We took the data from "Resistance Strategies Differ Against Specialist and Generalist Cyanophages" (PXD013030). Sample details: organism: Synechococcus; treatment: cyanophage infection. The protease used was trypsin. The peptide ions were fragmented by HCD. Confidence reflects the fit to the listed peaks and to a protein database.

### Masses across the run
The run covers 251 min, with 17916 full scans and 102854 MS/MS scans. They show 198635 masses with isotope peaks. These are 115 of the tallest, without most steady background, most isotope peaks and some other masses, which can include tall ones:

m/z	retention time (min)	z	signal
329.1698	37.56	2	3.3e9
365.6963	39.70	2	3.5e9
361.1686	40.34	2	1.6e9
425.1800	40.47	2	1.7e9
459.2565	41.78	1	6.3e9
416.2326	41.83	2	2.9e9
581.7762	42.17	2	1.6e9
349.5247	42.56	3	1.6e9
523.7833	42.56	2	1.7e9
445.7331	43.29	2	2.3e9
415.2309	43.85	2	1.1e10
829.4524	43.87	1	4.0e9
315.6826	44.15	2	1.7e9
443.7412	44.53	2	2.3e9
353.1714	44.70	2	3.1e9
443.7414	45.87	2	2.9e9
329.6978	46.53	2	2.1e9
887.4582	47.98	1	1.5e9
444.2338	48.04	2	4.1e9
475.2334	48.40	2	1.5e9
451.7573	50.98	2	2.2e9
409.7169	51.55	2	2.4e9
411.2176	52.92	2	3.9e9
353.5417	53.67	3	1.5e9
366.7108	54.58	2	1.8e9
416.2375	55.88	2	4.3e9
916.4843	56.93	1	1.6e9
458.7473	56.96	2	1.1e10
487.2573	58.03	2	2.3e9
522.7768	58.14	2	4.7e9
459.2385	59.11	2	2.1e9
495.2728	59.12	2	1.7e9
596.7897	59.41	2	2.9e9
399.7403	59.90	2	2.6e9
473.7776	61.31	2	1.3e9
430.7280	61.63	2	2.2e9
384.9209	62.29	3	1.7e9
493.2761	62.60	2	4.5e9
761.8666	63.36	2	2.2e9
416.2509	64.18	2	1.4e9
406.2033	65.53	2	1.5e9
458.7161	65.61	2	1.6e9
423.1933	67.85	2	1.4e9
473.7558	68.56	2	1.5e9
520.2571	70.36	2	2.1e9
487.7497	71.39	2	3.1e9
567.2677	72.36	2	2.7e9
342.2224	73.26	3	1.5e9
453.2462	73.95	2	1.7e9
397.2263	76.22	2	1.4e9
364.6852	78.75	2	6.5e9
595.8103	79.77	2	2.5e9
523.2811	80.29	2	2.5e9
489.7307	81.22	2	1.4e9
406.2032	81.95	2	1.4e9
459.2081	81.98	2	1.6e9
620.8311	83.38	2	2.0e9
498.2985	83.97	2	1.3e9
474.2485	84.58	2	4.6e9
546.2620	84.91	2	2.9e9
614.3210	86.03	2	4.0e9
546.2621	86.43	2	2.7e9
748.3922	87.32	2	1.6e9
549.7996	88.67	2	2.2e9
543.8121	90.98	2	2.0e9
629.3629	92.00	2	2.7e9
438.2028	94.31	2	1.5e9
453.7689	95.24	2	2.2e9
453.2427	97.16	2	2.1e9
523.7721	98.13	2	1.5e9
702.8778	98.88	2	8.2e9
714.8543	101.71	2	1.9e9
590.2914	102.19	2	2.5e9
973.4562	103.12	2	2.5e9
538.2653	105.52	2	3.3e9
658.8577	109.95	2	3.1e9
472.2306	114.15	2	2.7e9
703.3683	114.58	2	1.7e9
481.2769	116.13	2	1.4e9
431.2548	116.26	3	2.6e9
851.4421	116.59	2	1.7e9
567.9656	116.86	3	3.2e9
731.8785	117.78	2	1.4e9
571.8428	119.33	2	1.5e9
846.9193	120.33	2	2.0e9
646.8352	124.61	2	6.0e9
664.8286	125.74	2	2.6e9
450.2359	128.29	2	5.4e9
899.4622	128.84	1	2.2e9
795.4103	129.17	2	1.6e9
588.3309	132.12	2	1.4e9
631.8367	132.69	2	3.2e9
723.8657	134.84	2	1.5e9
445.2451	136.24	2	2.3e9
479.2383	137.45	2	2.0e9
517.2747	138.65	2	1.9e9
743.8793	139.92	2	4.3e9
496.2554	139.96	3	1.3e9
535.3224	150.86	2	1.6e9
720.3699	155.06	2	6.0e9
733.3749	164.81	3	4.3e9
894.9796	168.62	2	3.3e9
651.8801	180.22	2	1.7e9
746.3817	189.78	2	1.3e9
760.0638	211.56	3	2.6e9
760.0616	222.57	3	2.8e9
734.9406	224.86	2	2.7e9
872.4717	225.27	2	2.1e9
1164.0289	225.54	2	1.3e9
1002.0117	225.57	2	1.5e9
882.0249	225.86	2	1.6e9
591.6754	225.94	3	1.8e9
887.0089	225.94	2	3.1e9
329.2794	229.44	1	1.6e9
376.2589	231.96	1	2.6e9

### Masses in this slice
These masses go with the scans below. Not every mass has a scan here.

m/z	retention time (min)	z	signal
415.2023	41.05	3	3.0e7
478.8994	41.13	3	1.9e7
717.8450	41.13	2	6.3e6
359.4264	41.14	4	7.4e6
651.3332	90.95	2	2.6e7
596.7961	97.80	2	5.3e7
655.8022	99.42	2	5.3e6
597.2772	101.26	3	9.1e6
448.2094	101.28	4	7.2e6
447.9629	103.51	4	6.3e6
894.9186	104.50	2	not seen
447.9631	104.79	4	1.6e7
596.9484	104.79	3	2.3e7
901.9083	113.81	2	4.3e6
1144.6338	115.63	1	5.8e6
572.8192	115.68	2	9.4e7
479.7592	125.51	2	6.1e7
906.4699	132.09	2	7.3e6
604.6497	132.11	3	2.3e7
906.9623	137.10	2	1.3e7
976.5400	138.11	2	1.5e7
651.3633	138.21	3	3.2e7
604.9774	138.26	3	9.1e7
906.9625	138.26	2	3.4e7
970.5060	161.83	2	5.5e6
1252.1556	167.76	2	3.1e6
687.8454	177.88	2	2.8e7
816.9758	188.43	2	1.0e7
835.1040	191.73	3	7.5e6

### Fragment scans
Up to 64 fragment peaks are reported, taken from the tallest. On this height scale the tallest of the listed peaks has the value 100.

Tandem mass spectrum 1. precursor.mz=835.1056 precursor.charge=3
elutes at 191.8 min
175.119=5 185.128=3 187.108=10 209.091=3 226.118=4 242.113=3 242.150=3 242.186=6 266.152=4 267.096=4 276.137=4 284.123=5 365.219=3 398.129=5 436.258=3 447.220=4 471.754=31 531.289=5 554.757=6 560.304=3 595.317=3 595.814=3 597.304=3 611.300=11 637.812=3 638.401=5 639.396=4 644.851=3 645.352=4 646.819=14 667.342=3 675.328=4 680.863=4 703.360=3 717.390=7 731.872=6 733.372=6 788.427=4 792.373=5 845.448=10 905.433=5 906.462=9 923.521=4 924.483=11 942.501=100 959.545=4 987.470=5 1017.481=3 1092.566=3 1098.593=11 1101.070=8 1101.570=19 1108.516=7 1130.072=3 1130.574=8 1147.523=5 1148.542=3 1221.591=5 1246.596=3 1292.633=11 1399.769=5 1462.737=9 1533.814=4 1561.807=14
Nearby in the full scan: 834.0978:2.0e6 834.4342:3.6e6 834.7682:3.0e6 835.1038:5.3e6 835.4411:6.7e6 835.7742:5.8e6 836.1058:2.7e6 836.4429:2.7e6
Peak identities: y1 (175.119), internal LA (185.128), internal SV (187.108), internal PGA (226.118), internal ALG (242.150), y10++ (471.754), y5 (531.289), b9++ (554.757), b10++ (611.300), b11-H2O++ (637.812), b11++ (646.819), b12++ (703.360), y7 (717.390), b13++ (731.872), y8 (788.427), y9 (845.448), y10-H2O (924.483), y10 (942.501), y12 (1098.593), b9 (1108.516), b10 (1221.591), b11 (1292.633), b13 (1462.737), a14 (1533.814), b14 (1561.807)
Candidates, best first: {"C(+57.02)LN(+0.98)GLRETYLALGVPGASVAEGVR": 0.75, "none of these": 0.25}

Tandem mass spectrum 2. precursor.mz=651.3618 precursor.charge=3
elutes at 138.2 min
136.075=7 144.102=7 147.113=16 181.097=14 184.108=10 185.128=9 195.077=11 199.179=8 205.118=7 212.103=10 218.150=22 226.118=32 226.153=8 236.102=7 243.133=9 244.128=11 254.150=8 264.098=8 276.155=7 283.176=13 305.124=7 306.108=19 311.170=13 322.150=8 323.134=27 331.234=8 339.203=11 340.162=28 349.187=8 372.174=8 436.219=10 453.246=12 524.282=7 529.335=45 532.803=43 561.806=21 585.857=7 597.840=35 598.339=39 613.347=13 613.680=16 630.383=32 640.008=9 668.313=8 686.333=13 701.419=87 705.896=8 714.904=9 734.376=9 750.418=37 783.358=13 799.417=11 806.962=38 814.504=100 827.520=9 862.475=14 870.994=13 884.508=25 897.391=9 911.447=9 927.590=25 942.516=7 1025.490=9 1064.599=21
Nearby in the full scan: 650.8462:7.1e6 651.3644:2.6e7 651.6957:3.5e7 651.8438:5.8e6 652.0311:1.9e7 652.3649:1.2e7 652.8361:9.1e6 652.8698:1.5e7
Peak identities: y1 (147.113), a2 (184.108), internal LA (185.128), b2-NH3 (195.077), b2 (212.103), y2 (218.150), internal PQ (226.118), internal DK (244.128), b3-H2O (322.150), b3-NH3 (323.134), y3 (331.234), internal PQL (339.203), b3 (340.162), b4-NH3 (436.219), b4 (453.246), b5 (524.282), y5 (529.335), y11++ (585.857), y17+++ (613.347), y17+++ isotope (613.680), y6 (630.383), y7 (701.419), y13-H2O++ (705.896), y13++ (714.904), y14++ (750.418), y15++ (806.962), y8 (814.504), y16-NH3++ (862.475), y16++ (870.994), b8 (897.391), y9 (927.590), b9 (1025.490)
Candidates, best first: {"NPQLAEEDKILATPTLAK": 0.99}

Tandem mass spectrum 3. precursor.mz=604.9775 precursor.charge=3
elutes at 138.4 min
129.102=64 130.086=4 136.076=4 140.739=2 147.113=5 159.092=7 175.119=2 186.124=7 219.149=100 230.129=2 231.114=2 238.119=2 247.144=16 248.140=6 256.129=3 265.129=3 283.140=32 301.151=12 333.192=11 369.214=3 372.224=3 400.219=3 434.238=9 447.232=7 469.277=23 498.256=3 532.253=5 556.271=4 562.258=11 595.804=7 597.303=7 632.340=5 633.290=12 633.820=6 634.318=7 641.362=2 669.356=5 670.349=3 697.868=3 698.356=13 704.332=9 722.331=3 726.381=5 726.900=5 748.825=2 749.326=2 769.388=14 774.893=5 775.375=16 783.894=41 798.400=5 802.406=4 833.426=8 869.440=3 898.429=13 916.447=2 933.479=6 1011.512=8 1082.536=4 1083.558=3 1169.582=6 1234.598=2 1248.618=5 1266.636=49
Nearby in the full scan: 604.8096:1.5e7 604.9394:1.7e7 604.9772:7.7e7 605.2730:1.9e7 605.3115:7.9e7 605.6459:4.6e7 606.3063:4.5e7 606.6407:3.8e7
Peak identities: y1-H2O (129.102), y1-NH3 (130.086), imm Y (136.076), y1 (147.113), imm W (159.092), internal GK (186.124), a2 (219.149), internal PSA-H2O (238.119), b2 (247.144), internal PSA (256.129), internal N(+0.98)GK (301.151), y2 (333.192), internal PSAL (369.214), internal VN(+0.98)GK (400.219), y3 (434.238), internal PSALE (498.256), y4 (597.303), y11++ (633.820), y11++ isotope (634.318), y12++ (697.868), y5 (698.356), y13++ (726.381), y6 (769.388), y14-H2O++ (774.893), y14-NH3++ (775.375), y14++ (783.894), b8 (802.406), y15++ (833.426), y7 (898.429), y8 (1011.512), y10 (1169.582), y11-H2O (1248.618), y11 (1266.636)
Candidates, best first: {"FVN(+0.98)GKPSALEATYTWK": 0.99}

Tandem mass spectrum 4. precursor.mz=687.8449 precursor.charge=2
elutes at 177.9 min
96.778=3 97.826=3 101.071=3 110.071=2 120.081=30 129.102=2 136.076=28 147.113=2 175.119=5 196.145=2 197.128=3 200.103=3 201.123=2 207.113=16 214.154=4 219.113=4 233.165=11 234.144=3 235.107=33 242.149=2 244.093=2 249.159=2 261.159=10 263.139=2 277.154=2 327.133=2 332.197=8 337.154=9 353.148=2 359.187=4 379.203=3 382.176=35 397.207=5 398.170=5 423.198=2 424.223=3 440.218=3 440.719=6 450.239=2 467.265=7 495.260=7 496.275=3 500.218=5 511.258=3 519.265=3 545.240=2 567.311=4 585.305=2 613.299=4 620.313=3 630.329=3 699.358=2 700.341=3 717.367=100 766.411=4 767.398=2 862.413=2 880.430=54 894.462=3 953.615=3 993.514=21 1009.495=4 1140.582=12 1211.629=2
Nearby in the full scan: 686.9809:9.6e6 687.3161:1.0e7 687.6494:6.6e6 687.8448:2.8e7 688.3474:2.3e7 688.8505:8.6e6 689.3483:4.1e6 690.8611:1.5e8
Peak identities: imm F (120.081), imm Y (136.076), y1 (175.119), a2 (207.113), internal AF (219.113), internal FL-CO (233.165), b2 (235.107), internal LY-CO (249.159), internal FL (261.159), internal LY (277.154), internal AFL (332.197), y6++ (359.187), b3 (382.176), internal FLY (424.223), y7++ (440.719), a4 (467.265), b4 (495.260), y4 (519.265), y5 (620.313), y6-H2O (699.358), y6-NH3 (700.341), y6 (717.367), y7-H2O (862.413), y7 (880.430), y8 (993.514), y9 (1140.582), y10 (1211.629)
Candidates, best first: {"YAFLYPTGWTR": 0.99}

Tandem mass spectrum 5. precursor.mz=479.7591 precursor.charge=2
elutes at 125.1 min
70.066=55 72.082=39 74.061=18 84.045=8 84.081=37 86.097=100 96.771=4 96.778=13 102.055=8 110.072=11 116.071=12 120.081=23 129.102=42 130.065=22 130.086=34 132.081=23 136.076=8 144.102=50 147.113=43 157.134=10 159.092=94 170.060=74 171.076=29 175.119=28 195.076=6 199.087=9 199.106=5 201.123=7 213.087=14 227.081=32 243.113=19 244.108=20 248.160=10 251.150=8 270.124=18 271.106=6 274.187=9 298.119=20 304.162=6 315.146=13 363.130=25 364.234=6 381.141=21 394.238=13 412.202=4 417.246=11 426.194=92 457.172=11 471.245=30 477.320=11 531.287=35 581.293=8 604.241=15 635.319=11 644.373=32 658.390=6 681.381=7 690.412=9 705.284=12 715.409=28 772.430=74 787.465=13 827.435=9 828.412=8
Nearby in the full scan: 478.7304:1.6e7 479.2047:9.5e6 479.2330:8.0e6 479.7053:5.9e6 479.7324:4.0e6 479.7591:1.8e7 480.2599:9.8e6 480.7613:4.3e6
Peak identities: imm E-H2O (84.045), imm L/I (86.097), imm E (102.055), imm W (159.092), y1 (175.119), b2 (244.108), y2 (304.162), b3 (315.146), y3 (417.246), prec-NH3++ (471.245), y4 (531.287), y5 (644.373), y6 (715.409), y7 (772.430)
Candidates, best first: {"WGAINLER": 0.99}

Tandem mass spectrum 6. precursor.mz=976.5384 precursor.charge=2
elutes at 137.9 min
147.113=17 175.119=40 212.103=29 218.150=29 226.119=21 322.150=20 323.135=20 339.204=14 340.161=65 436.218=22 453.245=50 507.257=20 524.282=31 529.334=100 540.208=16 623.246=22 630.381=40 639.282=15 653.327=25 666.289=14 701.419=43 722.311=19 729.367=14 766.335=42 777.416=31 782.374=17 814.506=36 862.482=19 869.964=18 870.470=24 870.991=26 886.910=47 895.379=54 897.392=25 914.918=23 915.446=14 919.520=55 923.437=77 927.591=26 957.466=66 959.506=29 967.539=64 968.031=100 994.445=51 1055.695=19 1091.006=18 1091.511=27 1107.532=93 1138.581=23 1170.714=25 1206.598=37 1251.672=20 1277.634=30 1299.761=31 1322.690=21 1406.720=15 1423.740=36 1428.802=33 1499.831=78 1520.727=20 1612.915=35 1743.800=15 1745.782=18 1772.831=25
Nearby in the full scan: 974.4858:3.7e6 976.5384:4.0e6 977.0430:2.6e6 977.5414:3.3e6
Same neutral mass as scan 2, at another charge and at about the same time. Recurring here: that scan's y1, y2, y5, y6, y7, y8, y9 and y16++.
Peak identities: y1 (147.113), b2 (212.103), y2 (218.150), internal PQ (226.119), b3-H2O (322.150), b3-NH3 (323.135), internal PQL (339.204), b3 (340.161), b4-NH3 (436.218), b4 (453.245), b5-NH3 (507.257), b5 (524.282), y5 (529.334), y6 (630.381), b6 (653.327), y7 (701.419), b7 (782.374), y8 (814.506), y16-NH3++ (862.482), y16++ (870.991), b8 (897.392), y17++ (919.520), y9 (927.591), prec-H2O++ (967.539), prec-NH3++ (968.031), y10 (1055.695), b10 (1138.581), y11 (1170.714), b11 (1251.672), y12 (1299.761), b12 (1322.690), b13-NH3 (1406.720), b13 (1423.740), y13 (1428.802), y14 (1499.831), y15 (1612.915)
Candidates, best first: {"NPQLAEEDKILATPTLAK": 0.99}

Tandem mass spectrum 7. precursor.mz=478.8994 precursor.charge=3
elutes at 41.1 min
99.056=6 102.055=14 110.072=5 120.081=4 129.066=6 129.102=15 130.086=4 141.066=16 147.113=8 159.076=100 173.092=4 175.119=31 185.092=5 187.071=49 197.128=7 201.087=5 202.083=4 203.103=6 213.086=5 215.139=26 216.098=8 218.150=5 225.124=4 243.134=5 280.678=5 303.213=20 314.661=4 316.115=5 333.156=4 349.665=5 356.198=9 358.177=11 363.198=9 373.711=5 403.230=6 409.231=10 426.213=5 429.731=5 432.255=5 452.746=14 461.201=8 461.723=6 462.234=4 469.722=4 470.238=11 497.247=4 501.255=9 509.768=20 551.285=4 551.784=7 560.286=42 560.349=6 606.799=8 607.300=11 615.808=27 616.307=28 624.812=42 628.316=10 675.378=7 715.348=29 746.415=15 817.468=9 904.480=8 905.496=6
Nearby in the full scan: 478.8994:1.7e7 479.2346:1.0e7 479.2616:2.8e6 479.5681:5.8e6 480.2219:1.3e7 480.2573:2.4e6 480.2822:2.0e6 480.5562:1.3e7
Peak identities: imm E (102.055), a2 (159.076), internal AE-CO (173.092), y1 (175.119), b2 (187.071), internal AE (201.087), internal TN (216.098), y4++ (280.678), y2 (303.213), b3 (316.115), y6++ (373.711), y3 (432.255), y8++ (452.746), y9-NH3++ (501.255), y9++ (509.768), y10-H2O++ (551.285), y10-NH3++ (551.784), y10++ (560.286), y4 (560.349), y11-H2O++ (615.808), y11-H2O++ isotope (616.307), y11++ (624.812), y5 (675.378), y6 (746.415), y8 (904.480)
Candidates, best first: {"DAETNASADKEKR": 0.99}

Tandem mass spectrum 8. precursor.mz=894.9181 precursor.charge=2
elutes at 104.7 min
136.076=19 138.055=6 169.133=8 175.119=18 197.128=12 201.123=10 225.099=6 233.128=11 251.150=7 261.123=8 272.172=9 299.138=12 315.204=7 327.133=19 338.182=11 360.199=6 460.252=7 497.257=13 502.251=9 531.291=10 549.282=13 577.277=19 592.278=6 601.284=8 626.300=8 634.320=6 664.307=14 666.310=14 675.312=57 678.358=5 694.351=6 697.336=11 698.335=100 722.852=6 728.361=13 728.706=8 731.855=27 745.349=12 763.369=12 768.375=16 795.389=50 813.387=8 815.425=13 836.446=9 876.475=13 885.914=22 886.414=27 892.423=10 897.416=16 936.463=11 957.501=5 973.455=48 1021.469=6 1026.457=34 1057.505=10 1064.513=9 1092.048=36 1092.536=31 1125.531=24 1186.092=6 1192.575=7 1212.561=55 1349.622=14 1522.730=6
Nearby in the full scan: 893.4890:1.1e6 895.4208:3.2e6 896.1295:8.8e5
Peak identities: imm Y (136.076), y1 (175.119), internal HS (225.099), internal LH (251.150), a2 (299.138), b2 (327.133), internal LHS (338.182), y3 (360.199), y4 (497.257), a4 (549.282), b4 (577.277), y5 (626.300), b5 (664.307), y12-H2O++ (666.310), y12++ (675.312), y6 (697.336), y13-H2O++ (722.852), y13++ (731.855), b6 (763.369), y7 (768.375), y14++ (813.387), prec-H2O++ (885.914), prec-NH3++ (886.414), b7 (892.423), y8 (897.416), b8 (1021.469), y9 (1026.457), y10 (1125.531), y11 (1212.561), y12 (1349.622)
Candidates, best first: {"YYLHSVEEAAEHNAR": 0.99}

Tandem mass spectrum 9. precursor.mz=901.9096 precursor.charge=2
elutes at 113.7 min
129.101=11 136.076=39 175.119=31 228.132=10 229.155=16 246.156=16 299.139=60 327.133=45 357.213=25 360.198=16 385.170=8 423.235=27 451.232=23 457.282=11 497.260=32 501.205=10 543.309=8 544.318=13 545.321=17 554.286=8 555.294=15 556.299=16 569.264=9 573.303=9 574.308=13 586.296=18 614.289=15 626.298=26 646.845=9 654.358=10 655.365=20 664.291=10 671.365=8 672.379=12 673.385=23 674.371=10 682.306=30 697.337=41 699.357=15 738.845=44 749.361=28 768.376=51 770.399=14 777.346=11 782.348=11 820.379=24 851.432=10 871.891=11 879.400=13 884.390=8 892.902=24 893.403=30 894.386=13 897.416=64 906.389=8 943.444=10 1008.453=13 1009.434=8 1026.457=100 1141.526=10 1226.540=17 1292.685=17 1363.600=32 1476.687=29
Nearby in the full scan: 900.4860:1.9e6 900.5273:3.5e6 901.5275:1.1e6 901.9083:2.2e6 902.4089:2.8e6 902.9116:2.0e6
Peak identities: no ion series assigned
Candidates, best first: unassigned

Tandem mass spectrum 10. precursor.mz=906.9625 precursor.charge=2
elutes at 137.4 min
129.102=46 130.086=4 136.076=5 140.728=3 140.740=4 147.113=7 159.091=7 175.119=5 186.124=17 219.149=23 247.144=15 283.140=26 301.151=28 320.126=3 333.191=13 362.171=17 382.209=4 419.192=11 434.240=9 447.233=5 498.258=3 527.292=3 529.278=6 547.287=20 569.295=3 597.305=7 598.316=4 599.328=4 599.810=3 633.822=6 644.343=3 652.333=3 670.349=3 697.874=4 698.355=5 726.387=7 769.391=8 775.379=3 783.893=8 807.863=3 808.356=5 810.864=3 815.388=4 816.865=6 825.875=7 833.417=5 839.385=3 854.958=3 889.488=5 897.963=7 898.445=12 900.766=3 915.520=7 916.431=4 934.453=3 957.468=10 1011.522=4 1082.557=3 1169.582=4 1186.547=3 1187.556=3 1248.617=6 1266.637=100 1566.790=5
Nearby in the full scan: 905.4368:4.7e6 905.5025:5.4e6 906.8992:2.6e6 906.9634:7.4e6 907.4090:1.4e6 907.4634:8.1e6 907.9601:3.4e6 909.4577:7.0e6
Same neutral mass as scan 3, in a different charge state. The peaks in common include scan 3's y8, y10, y11, y11++, y12++, y13++, y14++ and y15++.
Peak identities: y1-H2O (129.102), y1-NH3 (130.086), imm Y (136.076), y1 (147.113), imm W (159.091), internal GK (186.124), a2 (219.149), b2 (247.144), internal N(+0.98)GK (301.151), y2 (333.191), b3 (362.171), b4 (419.192), y3 (434.240), internal PSALE (498.258), b5-H2O (529.278), b5 (547.287), internal PSALEA (569.295), y4 (597.305), b12-H2O++ (599.810), y11++ (633.822), b6 (644.343), y12++ (697.874), y5 (698.355), y13++ (726.387), y6 (769.391), y14-NH3++ (775.379), y14++ (783.893), y15++ (833.417), prec-H2O++ (897.963), y7 (898.445), y8 (1011.522), y9 (1082.557), y10 (1169.582), y11-H2O (1248.617), y11 (1266.637), y14 (1566.790)
Candidates, best first: {"FVN(+0.98)GKPSALEATYTWK": 0.99}

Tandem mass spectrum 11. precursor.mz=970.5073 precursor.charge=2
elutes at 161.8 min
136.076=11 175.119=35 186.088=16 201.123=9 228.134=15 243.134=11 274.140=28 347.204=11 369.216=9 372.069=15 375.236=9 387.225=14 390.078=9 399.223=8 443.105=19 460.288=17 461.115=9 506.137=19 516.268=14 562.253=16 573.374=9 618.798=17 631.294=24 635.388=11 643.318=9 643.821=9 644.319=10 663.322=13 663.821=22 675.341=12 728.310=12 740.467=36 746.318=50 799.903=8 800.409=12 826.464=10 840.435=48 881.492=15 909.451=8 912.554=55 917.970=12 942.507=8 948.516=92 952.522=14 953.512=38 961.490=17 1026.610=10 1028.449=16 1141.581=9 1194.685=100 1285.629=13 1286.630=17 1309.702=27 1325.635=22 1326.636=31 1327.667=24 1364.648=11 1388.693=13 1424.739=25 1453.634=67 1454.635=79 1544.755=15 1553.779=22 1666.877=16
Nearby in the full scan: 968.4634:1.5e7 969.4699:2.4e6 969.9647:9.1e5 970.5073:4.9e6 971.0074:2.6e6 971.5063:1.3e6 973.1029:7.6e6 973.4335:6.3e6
Peak identities: y1 (175.119), b2 (274.140), y3 (347.204), b3-H2O (369.216), b3 (387.225), y4 (460.288), b4 (516.268), y5 (573.374), b5 (631.294), b6-H2O (728.310), b6 (746.318), y8 (912.554), y16-H2O++ (917.970), prec-H2O++ (961.490), y9 (1026.610), b9 (1028.449), y11 (1194.685), y12 (1309.702), y13 (1424.739), y14 (1553.779), y15 (1666.877)
Candidates, best first: {"SK(+58.01)LEDDPANPELILTAR": 0.75, "none of these": 0.25}

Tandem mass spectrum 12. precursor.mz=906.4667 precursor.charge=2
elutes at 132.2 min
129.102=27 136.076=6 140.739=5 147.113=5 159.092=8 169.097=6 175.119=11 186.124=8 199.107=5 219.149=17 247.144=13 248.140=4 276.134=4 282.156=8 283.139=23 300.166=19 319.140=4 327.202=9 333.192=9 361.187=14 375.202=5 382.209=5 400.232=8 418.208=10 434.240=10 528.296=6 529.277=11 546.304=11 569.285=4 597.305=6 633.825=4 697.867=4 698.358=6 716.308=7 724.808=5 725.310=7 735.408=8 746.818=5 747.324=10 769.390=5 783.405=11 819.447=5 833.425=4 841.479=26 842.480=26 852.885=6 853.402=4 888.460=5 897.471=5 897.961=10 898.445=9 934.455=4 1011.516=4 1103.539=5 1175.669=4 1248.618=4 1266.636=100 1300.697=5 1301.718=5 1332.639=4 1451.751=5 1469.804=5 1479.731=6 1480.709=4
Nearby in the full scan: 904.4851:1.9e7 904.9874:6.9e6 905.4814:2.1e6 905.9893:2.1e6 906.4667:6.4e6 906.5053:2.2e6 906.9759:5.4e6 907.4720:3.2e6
Relative to scan 10, this peptide measures about 0.99 Da lighter. Shared peaks include scan 10's y3, y4, y5, y6, y8, y11, y11++ and y12++. Shifted by that mass, divided by the ion's charge: that scan's b3 to 361.187, b4 to 418.208, b5 to 546.304, y14++ to 783.405.
Peak identities: y1-H2O (129.102), imm Y (136.076), y1 (147.113), imm W (159.092), internal GK (186.124), a2 (219.149), b2 (247.144), internal NGK (300.166), y2 (333.192), b3 (361.187), b4 (418.208), y3 (434.240), b5-H2O (528.296), b5-NH3 (529.277), b5 (546.304), y4 (597.305), y11++ (633.825), y12++ (697.867), y5 (698.358), y6 (769.390), y14++ (783.405), b15++ (833.425), prec-H2O++ (897.471), prec-NH3++ (897.961), y8 (1011.516), y11-H2O (1248.618), y11 (1266.636), y13 (1451.751)
Candidates, best first: {"FVNGKPSALEATYTWK": 0.99}

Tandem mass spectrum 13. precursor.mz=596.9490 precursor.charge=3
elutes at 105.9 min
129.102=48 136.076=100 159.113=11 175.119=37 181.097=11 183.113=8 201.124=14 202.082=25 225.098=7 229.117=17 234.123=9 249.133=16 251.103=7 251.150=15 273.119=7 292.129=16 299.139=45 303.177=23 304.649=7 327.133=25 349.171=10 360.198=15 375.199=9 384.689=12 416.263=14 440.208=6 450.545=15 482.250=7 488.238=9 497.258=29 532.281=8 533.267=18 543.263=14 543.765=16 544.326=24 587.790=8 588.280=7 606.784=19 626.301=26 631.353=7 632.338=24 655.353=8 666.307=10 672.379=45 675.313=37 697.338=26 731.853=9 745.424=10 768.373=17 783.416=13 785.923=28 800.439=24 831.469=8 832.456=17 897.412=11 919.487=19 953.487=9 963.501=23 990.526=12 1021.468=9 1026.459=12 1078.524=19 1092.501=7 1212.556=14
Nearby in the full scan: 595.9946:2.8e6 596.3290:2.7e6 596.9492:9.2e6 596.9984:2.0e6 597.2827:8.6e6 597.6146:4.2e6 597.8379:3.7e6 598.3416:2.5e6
Same neutral mass as scan 8, in a different charge state. The peaks in common include that scan's y5, y6, y7, y8, y9, y11, y12++ and y13++.
Peak identities: imm Y (136.076), y1 (175.119), internal VE-CO (201.124), internal HS (225.098), internal VE (229.117), y4++ (249.133), internal LH (251.150), a2 (299.139), y5-H2O++ (304.649), b2 (327.133), y6++ (349.171), y3 (360.198), y7++ (384.689), y8-H2O++ (440.208), y12+++ (450.545), y13+++ (488.238), y4 (497.258), y11++ (606.784), y5 (626.301), y12-H2O++ (666.307), y12++ (675.313), y6 (697.338), y13++ (731.853), y7 (768.373), y8 (897.412), b8 (1021.468), y9 (1026.459), b9 (1092.501), y11 (1212.556)
Candidates, best first: {"YYLHSVEEAAEHNAR": 0.99}

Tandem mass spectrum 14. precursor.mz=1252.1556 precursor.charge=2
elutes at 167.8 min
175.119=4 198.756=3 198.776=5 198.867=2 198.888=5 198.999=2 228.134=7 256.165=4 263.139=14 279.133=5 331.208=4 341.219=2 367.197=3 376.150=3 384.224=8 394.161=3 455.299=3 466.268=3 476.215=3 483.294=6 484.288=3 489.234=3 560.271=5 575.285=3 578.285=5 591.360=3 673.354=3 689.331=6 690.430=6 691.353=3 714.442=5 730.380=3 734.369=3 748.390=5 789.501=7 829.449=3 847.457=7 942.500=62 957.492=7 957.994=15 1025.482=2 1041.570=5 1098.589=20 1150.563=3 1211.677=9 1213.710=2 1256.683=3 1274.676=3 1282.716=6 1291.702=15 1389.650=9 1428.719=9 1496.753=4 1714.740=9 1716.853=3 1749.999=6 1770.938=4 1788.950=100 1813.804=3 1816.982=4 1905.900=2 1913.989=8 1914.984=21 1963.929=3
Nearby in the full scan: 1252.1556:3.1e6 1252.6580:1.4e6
Peak identities: y1 (175.119), y3 (331.208), internal ALGV (341.219), internal ETY-H2O (376.150), internal ETY (394.161), y10 (942.500), y11 (1041.570), y12 (1098.589), y13 (1211.677), y14 (1282.716), y18-H2O (1770.938), y18 (1788.950)
Candidates, best first: {"C(+57.02)LN(+0.98)GLRETYLALGVPGASVAEGVR": 0.75, "C(+57.02)LNGLRETYLALGVPGASVAEGVR at M+1": 0.15}

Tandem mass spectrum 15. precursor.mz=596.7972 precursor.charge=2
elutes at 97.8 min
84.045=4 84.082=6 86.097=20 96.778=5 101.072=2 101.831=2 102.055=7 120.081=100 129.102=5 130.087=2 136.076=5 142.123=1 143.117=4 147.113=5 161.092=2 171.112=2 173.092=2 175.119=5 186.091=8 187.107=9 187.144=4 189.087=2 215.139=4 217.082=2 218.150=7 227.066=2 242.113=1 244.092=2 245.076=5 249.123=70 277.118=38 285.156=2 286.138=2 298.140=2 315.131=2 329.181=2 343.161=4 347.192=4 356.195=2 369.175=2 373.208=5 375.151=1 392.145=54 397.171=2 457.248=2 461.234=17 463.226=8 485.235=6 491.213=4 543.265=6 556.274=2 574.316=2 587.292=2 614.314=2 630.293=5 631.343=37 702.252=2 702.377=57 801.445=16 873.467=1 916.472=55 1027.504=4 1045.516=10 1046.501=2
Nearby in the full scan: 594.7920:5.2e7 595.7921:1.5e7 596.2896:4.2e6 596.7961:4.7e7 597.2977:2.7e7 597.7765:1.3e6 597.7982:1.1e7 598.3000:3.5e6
Peak identities: no ion series assigned
Candidates, best first: unassigned

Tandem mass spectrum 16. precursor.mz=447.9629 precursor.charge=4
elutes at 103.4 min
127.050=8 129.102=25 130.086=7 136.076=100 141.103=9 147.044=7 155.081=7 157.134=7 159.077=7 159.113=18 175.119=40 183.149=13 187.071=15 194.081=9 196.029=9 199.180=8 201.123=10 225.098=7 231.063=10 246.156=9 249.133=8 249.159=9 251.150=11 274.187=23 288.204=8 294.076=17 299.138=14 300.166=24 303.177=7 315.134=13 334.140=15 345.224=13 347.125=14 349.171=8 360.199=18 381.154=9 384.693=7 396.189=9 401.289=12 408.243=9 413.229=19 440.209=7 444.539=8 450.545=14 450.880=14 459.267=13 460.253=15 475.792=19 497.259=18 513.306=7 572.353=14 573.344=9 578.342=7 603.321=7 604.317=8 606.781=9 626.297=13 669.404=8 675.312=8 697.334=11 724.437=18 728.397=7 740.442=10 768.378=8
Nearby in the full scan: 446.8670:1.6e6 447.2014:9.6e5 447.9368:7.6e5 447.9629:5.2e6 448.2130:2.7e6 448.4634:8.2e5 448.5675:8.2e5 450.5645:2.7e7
The same neutral mass as scan 8, at another charge. Recurring here: that scan's y1, y3, y4, y5, y6, y7 and y12++.
Peak identities: imm Y (136.076), y1 (175.119), y2 (246.156), y4++ (249.133), a2 (299.138), y6++ (349.171), y3 (360.199), internal EHN (381.154), y7++ (384.693), y8-H2O++ (440.209), y12+++ (450.545), y12+++ isotope (450.880), y4 (497.259), y11++ (606.781), y5 (626.297), y12++ (675.312), y6 (697.334), y7 (768.378)
Candidates, best first: {"YYLHSVEEAAEHNAR": 0.99}

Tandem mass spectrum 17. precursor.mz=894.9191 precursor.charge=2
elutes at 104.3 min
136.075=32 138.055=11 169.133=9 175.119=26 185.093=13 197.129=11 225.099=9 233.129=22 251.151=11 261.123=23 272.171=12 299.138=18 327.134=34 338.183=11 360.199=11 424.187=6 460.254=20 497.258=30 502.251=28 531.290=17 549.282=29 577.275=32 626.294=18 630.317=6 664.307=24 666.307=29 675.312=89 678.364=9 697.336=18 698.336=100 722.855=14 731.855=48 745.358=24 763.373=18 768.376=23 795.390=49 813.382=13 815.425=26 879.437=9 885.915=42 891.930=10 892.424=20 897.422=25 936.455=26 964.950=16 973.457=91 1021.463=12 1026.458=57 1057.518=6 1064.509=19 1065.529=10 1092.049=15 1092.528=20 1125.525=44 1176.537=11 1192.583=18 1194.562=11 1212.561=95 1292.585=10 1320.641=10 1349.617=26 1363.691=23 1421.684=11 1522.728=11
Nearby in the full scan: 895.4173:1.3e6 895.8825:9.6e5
Same neutral mass as scan 16, in a different charge state. Shared peaks include that scan's y1, y3, y4, y5, y6, y7 and y12++.
Peak identities: imm Y (136.075), y1 (175.119), internal HS (225.099), internal LH (251.151), a2 (299.138), b2 (327.134), internal LHS (338.183), y3 (360.199), y4 (497.258), a4 (549.282), b4 (577.275), y5 (626.294), b5 (664.307), y12-H2O++ (666.307), y12++ (675.312), y6 (697.336), y13-H2O++ (722.855), y13++ (731.855), b6-H2O (745.358), b6 (763.373), y7 (768.376), y14++ (813.382), prec-H2O++ (885.915), b7 (892.424), y8 (897.422), b8 (1021.463), y9 (1026.458), y10 (1125.525), y11-H2O (1194.562), y11 (1212.561), b11 (1292.585), y12 (1349.617)
Candidates, best first: {"YYLHSVEEAAEHNAR": 0.99}

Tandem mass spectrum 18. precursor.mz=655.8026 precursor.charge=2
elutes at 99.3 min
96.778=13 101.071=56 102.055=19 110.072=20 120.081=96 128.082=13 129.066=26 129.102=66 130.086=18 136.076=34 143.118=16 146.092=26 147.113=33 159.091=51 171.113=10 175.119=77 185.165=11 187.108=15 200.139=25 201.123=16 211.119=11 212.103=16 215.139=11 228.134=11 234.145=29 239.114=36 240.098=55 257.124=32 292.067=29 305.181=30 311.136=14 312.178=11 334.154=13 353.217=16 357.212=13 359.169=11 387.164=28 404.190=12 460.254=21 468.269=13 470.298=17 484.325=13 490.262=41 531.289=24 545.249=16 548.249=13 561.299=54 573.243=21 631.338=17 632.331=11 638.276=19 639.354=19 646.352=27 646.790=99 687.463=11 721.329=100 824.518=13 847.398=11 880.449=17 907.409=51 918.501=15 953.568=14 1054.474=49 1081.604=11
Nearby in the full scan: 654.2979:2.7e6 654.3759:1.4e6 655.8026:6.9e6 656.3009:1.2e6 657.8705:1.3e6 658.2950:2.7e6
Peak identities: a1 (101.071), imm F (120.081), internal AG (129.066), y1-H2O (129.102), y1-NH3 (130.086), y1 (147.113), imm W (159.091), y2 (234.145), b2-H2O (239.114), b2-NH3 (240.098), b2 (257.124), y3 (305.181), internal FW (334.154), b3-NH3 (387.164), b3 (404.190), y5 (490.262), y6 (561.299), b4-NH3 (573.243), prec-H2O++ (646.790), y7 (721.329), y8 (907.409), y9 (1054.474)
Candidates, best first: {"QQFWC(+57.02)AGQASK": 0.99}

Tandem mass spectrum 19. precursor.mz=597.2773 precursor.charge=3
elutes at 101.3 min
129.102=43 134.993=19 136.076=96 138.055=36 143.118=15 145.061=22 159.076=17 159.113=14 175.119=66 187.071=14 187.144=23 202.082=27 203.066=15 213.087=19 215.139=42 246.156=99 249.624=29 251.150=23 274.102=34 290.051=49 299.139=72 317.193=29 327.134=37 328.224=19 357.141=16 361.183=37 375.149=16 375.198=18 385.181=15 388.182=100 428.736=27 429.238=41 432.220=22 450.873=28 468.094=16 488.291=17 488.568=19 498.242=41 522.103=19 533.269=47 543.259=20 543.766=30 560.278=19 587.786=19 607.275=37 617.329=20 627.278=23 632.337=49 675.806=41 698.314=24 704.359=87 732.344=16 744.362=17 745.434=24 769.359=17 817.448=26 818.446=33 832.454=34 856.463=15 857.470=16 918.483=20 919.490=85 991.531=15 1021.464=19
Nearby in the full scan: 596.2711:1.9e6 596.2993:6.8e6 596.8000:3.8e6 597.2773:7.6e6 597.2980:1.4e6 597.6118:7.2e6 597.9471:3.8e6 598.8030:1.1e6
Relative to scan 13, this peptide measures about 0.98 Da heavier. The peaks in common include scan 13's b2, b8 and y1. Moved by the same mass, divided by the ion's charge: that scan's y3 to 361.183, y4 to 498.242, y4++ to 249.624, y5 to 627.278, y6 to 698.314.
Peak identities: imm Y (136.076), y1 (175.119), y2 (246.156), y4++ (249.624), a2 (299.139), b2 (327.134), y3 (361.183), y7++ (385.181), y12+++ (450.873), y13+++ (488.568), y4 (498.242), y11++ (607.275), y5 (627.278), y12++ (675.806), y6 (698.314), y13++ (732.344), y7 (769.359), b8 (1021.464)
Candidates, best first: {"YYLHSVEEAAEHN(+0.98)AR": 0.99}

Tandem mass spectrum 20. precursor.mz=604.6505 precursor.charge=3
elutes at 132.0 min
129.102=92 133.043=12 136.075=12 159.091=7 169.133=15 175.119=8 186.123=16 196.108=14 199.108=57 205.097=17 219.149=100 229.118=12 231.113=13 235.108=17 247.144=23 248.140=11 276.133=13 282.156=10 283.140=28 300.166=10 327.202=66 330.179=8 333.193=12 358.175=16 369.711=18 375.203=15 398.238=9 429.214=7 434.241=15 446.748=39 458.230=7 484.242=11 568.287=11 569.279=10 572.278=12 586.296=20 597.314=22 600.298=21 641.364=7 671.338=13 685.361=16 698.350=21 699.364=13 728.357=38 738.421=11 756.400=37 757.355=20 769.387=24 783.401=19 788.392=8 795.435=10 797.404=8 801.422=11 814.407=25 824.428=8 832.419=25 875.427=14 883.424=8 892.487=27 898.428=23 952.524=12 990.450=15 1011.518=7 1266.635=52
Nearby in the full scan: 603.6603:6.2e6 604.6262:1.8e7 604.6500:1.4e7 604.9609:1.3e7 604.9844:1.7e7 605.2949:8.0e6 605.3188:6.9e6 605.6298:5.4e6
The same neutral mass as scan 12, at another charge and at about the same time. The peaks in common include scan 12's b2, y2, y3, y5, y6, y8, y11 and y14++.
Peak identities: y1-H2O (129.102), imm Y (136.075), imm W (159.091), a2 (219.149), b2 (247.144), internal NGK (300.166), y2 (333.193), y3 (434.241), y5 (698.350), y6 (769.387), y14++ (783.401), b8 (801.422), y7 (898.428), y8 (1011.518), y11 (1266.635)
Candidates, best first: {"FVNGKPSALEATYTWK": 0.99}

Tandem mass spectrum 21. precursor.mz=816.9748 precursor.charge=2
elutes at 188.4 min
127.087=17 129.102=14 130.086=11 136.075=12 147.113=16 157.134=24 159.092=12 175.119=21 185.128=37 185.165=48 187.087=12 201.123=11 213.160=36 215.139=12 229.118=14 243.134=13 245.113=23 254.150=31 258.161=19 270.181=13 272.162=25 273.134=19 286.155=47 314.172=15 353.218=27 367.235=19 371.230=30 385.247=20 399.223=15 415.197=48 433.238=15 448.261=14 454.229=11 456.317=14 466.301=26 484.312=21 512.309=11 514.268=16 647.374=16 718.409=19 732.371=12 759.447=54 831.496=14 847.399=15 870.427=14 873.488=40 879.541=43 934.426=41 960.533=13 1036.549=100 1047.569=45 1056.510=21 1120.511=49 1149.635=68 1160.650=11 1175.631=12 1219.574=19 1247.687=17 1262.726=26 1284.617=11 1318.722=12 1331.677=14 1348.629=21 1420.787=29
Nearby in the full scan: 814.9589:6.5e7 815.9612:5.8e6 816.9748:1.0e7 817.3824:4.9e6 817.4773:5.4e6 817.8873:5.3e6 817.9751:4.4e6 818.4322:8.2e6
Peak identities: y1-H2O (129.102), y1-NH3 (130.086), imm Y (136.075), y1 (147.113), a2 (185.165), b2 (213.160), internal LGT-H2O (254.150), b3 (270.181), internal LGT (272.162), b4-H2O (353.218), b4 (371.230), internal LGTL (385.247), y4 (448.261), a5 (456.317), b5-H2O (466.301), b5 (484.312), y7 (759.447), y8 (873.488), y9 (1036.549), y10 (1149.635), y11 (1262.726), y13 (1420.787)
Candidates, best first: {"VLGTLIYNPTLMAVK": 0.99}
Further peaks fit a co-eluting peptide: VWEVWSDLEAM(+15.99)PR (2+, m/z 817.38): y1 (175.119), b2 (286.155), b3 (415.197), b4 (514.268), y6 (732.371), y7 (847.399), y8 (934.426), y9 (1120.511), y10 (1219.574), y11 (1348.629)

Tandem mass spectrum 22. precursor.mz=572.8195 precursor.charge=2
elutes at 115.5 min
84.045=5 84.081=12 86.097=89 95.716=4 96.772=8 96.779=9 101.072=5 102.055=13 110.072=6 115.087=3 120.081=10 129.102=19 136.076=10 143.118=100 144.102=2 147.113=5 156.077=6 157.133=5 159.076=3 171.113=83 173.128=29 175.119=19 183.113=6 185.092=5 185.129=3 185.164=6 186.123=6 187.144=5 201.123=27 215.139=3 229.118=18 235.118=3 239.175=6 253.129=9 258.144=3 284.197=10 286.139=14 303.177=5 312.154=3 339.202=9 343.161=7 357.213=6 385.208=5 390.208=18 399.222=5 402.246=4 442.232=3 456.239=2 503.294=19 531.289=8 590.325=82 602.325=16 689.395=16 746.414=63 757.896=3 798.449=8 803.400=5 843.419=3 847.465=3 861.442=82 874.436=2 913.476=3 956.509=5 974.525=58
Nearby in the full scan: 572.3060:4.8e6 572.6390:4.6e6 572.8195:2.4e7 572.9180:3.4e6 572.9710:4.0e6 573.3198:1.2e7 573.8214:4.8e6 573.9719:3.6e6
Peak identities: imm Q-NH3 (84.045), imm L/I (86.097), imm Q (101.072), a2 (143.118), b2 (171.113), internal SL-CO (173.128), y1 (175.119), internal SL-H2O (183.113), internal SL (201.123), internal LD (229.118), b3 (284.197), internal LDG (286.139), y2 (303.177), internal GVSL (357.213), internal VLDG (385.208), y3 (390.208), b4 (399.222), y4 (503.294), y5 (590.325), y6 (689.395), y7 (746.414), y8 (861.442), y9-H2O (956.509), y9 (974.525)
Candidates, best first: {"AVLDGVSLSQR": 0.99}

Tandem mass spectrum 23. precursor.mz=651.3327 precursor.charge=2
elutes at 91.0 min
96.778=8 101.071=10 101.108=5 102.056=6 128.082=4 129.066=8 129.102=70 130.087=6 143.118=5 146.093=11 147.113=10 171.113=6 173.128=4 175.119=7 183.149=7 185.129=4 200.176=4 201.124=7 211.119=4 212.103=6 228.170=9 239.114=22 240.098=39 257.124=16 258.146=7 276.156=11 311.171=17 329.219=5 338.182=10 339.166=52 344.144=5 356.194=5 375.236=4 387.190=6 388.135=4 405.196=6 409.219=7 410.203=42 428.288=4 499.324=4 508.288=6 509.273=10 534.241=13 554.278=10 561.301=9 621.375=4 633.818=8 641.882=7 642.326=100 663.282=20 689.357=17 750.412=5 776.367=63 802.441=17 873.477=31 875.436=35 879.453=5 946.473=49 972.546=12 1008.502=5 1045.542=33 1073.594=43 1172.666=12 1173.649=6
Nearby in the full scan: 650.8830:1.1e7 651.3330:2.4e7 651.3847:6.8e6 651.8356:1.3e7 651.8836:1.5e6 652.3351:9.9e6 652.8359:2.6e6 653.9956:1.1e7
Peak identities: a1 (101.071), imm K (101.108), imm E (102.056), y1-H2O (129.102), y1-NH3 (130.087), internal VA-CO (143.118), y1 (147.113), internal VA (171.113), b2-H2O (239.114), b2-NH3 (240.098), b2 (257.124), y2-H2O (258.146), y2 (276.156), b3-H2O (338.182), b3-NH3 (339.166), b3 (356.194), y3-H2O (387.190), internal EEE (388.135), y3 (405.196), b4-H2O (409.219), b4-NH3 (410.203), b5-H2O (508.288), b5-NH3 (509.273), y4 (534.241), b6-H2O (621.375), prec-H2O++ (642.326), y5 (663.282), b7-H2O (750.412), y6 (776.367), y7 (875.436), b8-H2O (879.453), y8 (946.473), b9-H2O (1008.502), y9 (1045.542)
Candidates, best first: {"QQVAVLEEEEK": 0.99}

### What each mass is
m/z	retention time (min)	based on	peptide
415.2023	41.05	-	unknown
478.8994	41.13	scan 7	DAETNASADKEKR
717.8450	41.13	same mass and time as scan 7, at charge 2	DAETNASADKEKR
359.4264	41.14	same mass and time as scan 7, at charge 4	DAETNASADKEKR
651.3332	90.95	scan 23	QQVAVLEEEEK
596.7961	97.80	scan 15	unknown
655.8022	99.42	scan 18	QQFWC(+57.02)AGQASK
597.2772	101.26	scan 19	YYLHSVEEAAEHN(+0.98)AR
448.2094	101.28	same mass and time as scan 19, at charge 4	YYLHSVEEAAEHN(+0.98)AR
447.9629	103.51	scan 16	YYLHSVEEAAEHNAR
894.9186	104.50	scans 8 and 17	YYLHSVEEAAEHNAR
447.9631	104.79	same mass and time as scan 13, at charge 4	YYLHSVEEAAEHNAR
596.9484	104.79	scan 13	YYLHSVEEAAEHNAR
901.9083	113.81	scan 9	unknown
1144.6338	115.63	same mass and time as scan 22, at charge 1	AVLDGVSLSQR
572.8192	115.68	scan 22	AVLDGVSLSQR
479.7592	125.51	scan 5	WGAINLER
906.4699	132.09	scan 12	FVNGKPSALEATYTWK
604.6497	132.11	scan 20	FVNGKPSALEATYTWK
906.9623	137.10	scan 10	FVN(+0.98)GKPSALEATYTWK
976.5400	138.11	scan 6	NPQLAEEDKILATPTLAK
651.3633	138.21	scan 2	NPQLAEEDKILATPTLAK
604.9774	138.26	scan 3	FVN(+0.98)GKPSALEATYTWK
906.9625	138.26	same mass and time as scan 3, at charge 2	FVN(+0.98)GKPSALEATYTWK
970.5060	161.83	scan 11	SK(+58.01)LEDDPANPELILTAR (uncertain)
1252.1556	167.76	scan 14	C(+57.02)LN(+0.98)GLRETYLALGVPGASVAEGVR (uncertain)
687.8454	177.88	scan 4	YAFLYPTGWTR
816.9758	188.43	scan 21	VLGTLIYNPTLMAVK
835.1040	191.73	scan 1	C(+57.02)LN(+0.98)GLRETYLALGVPGASVAEGVR (uncertain)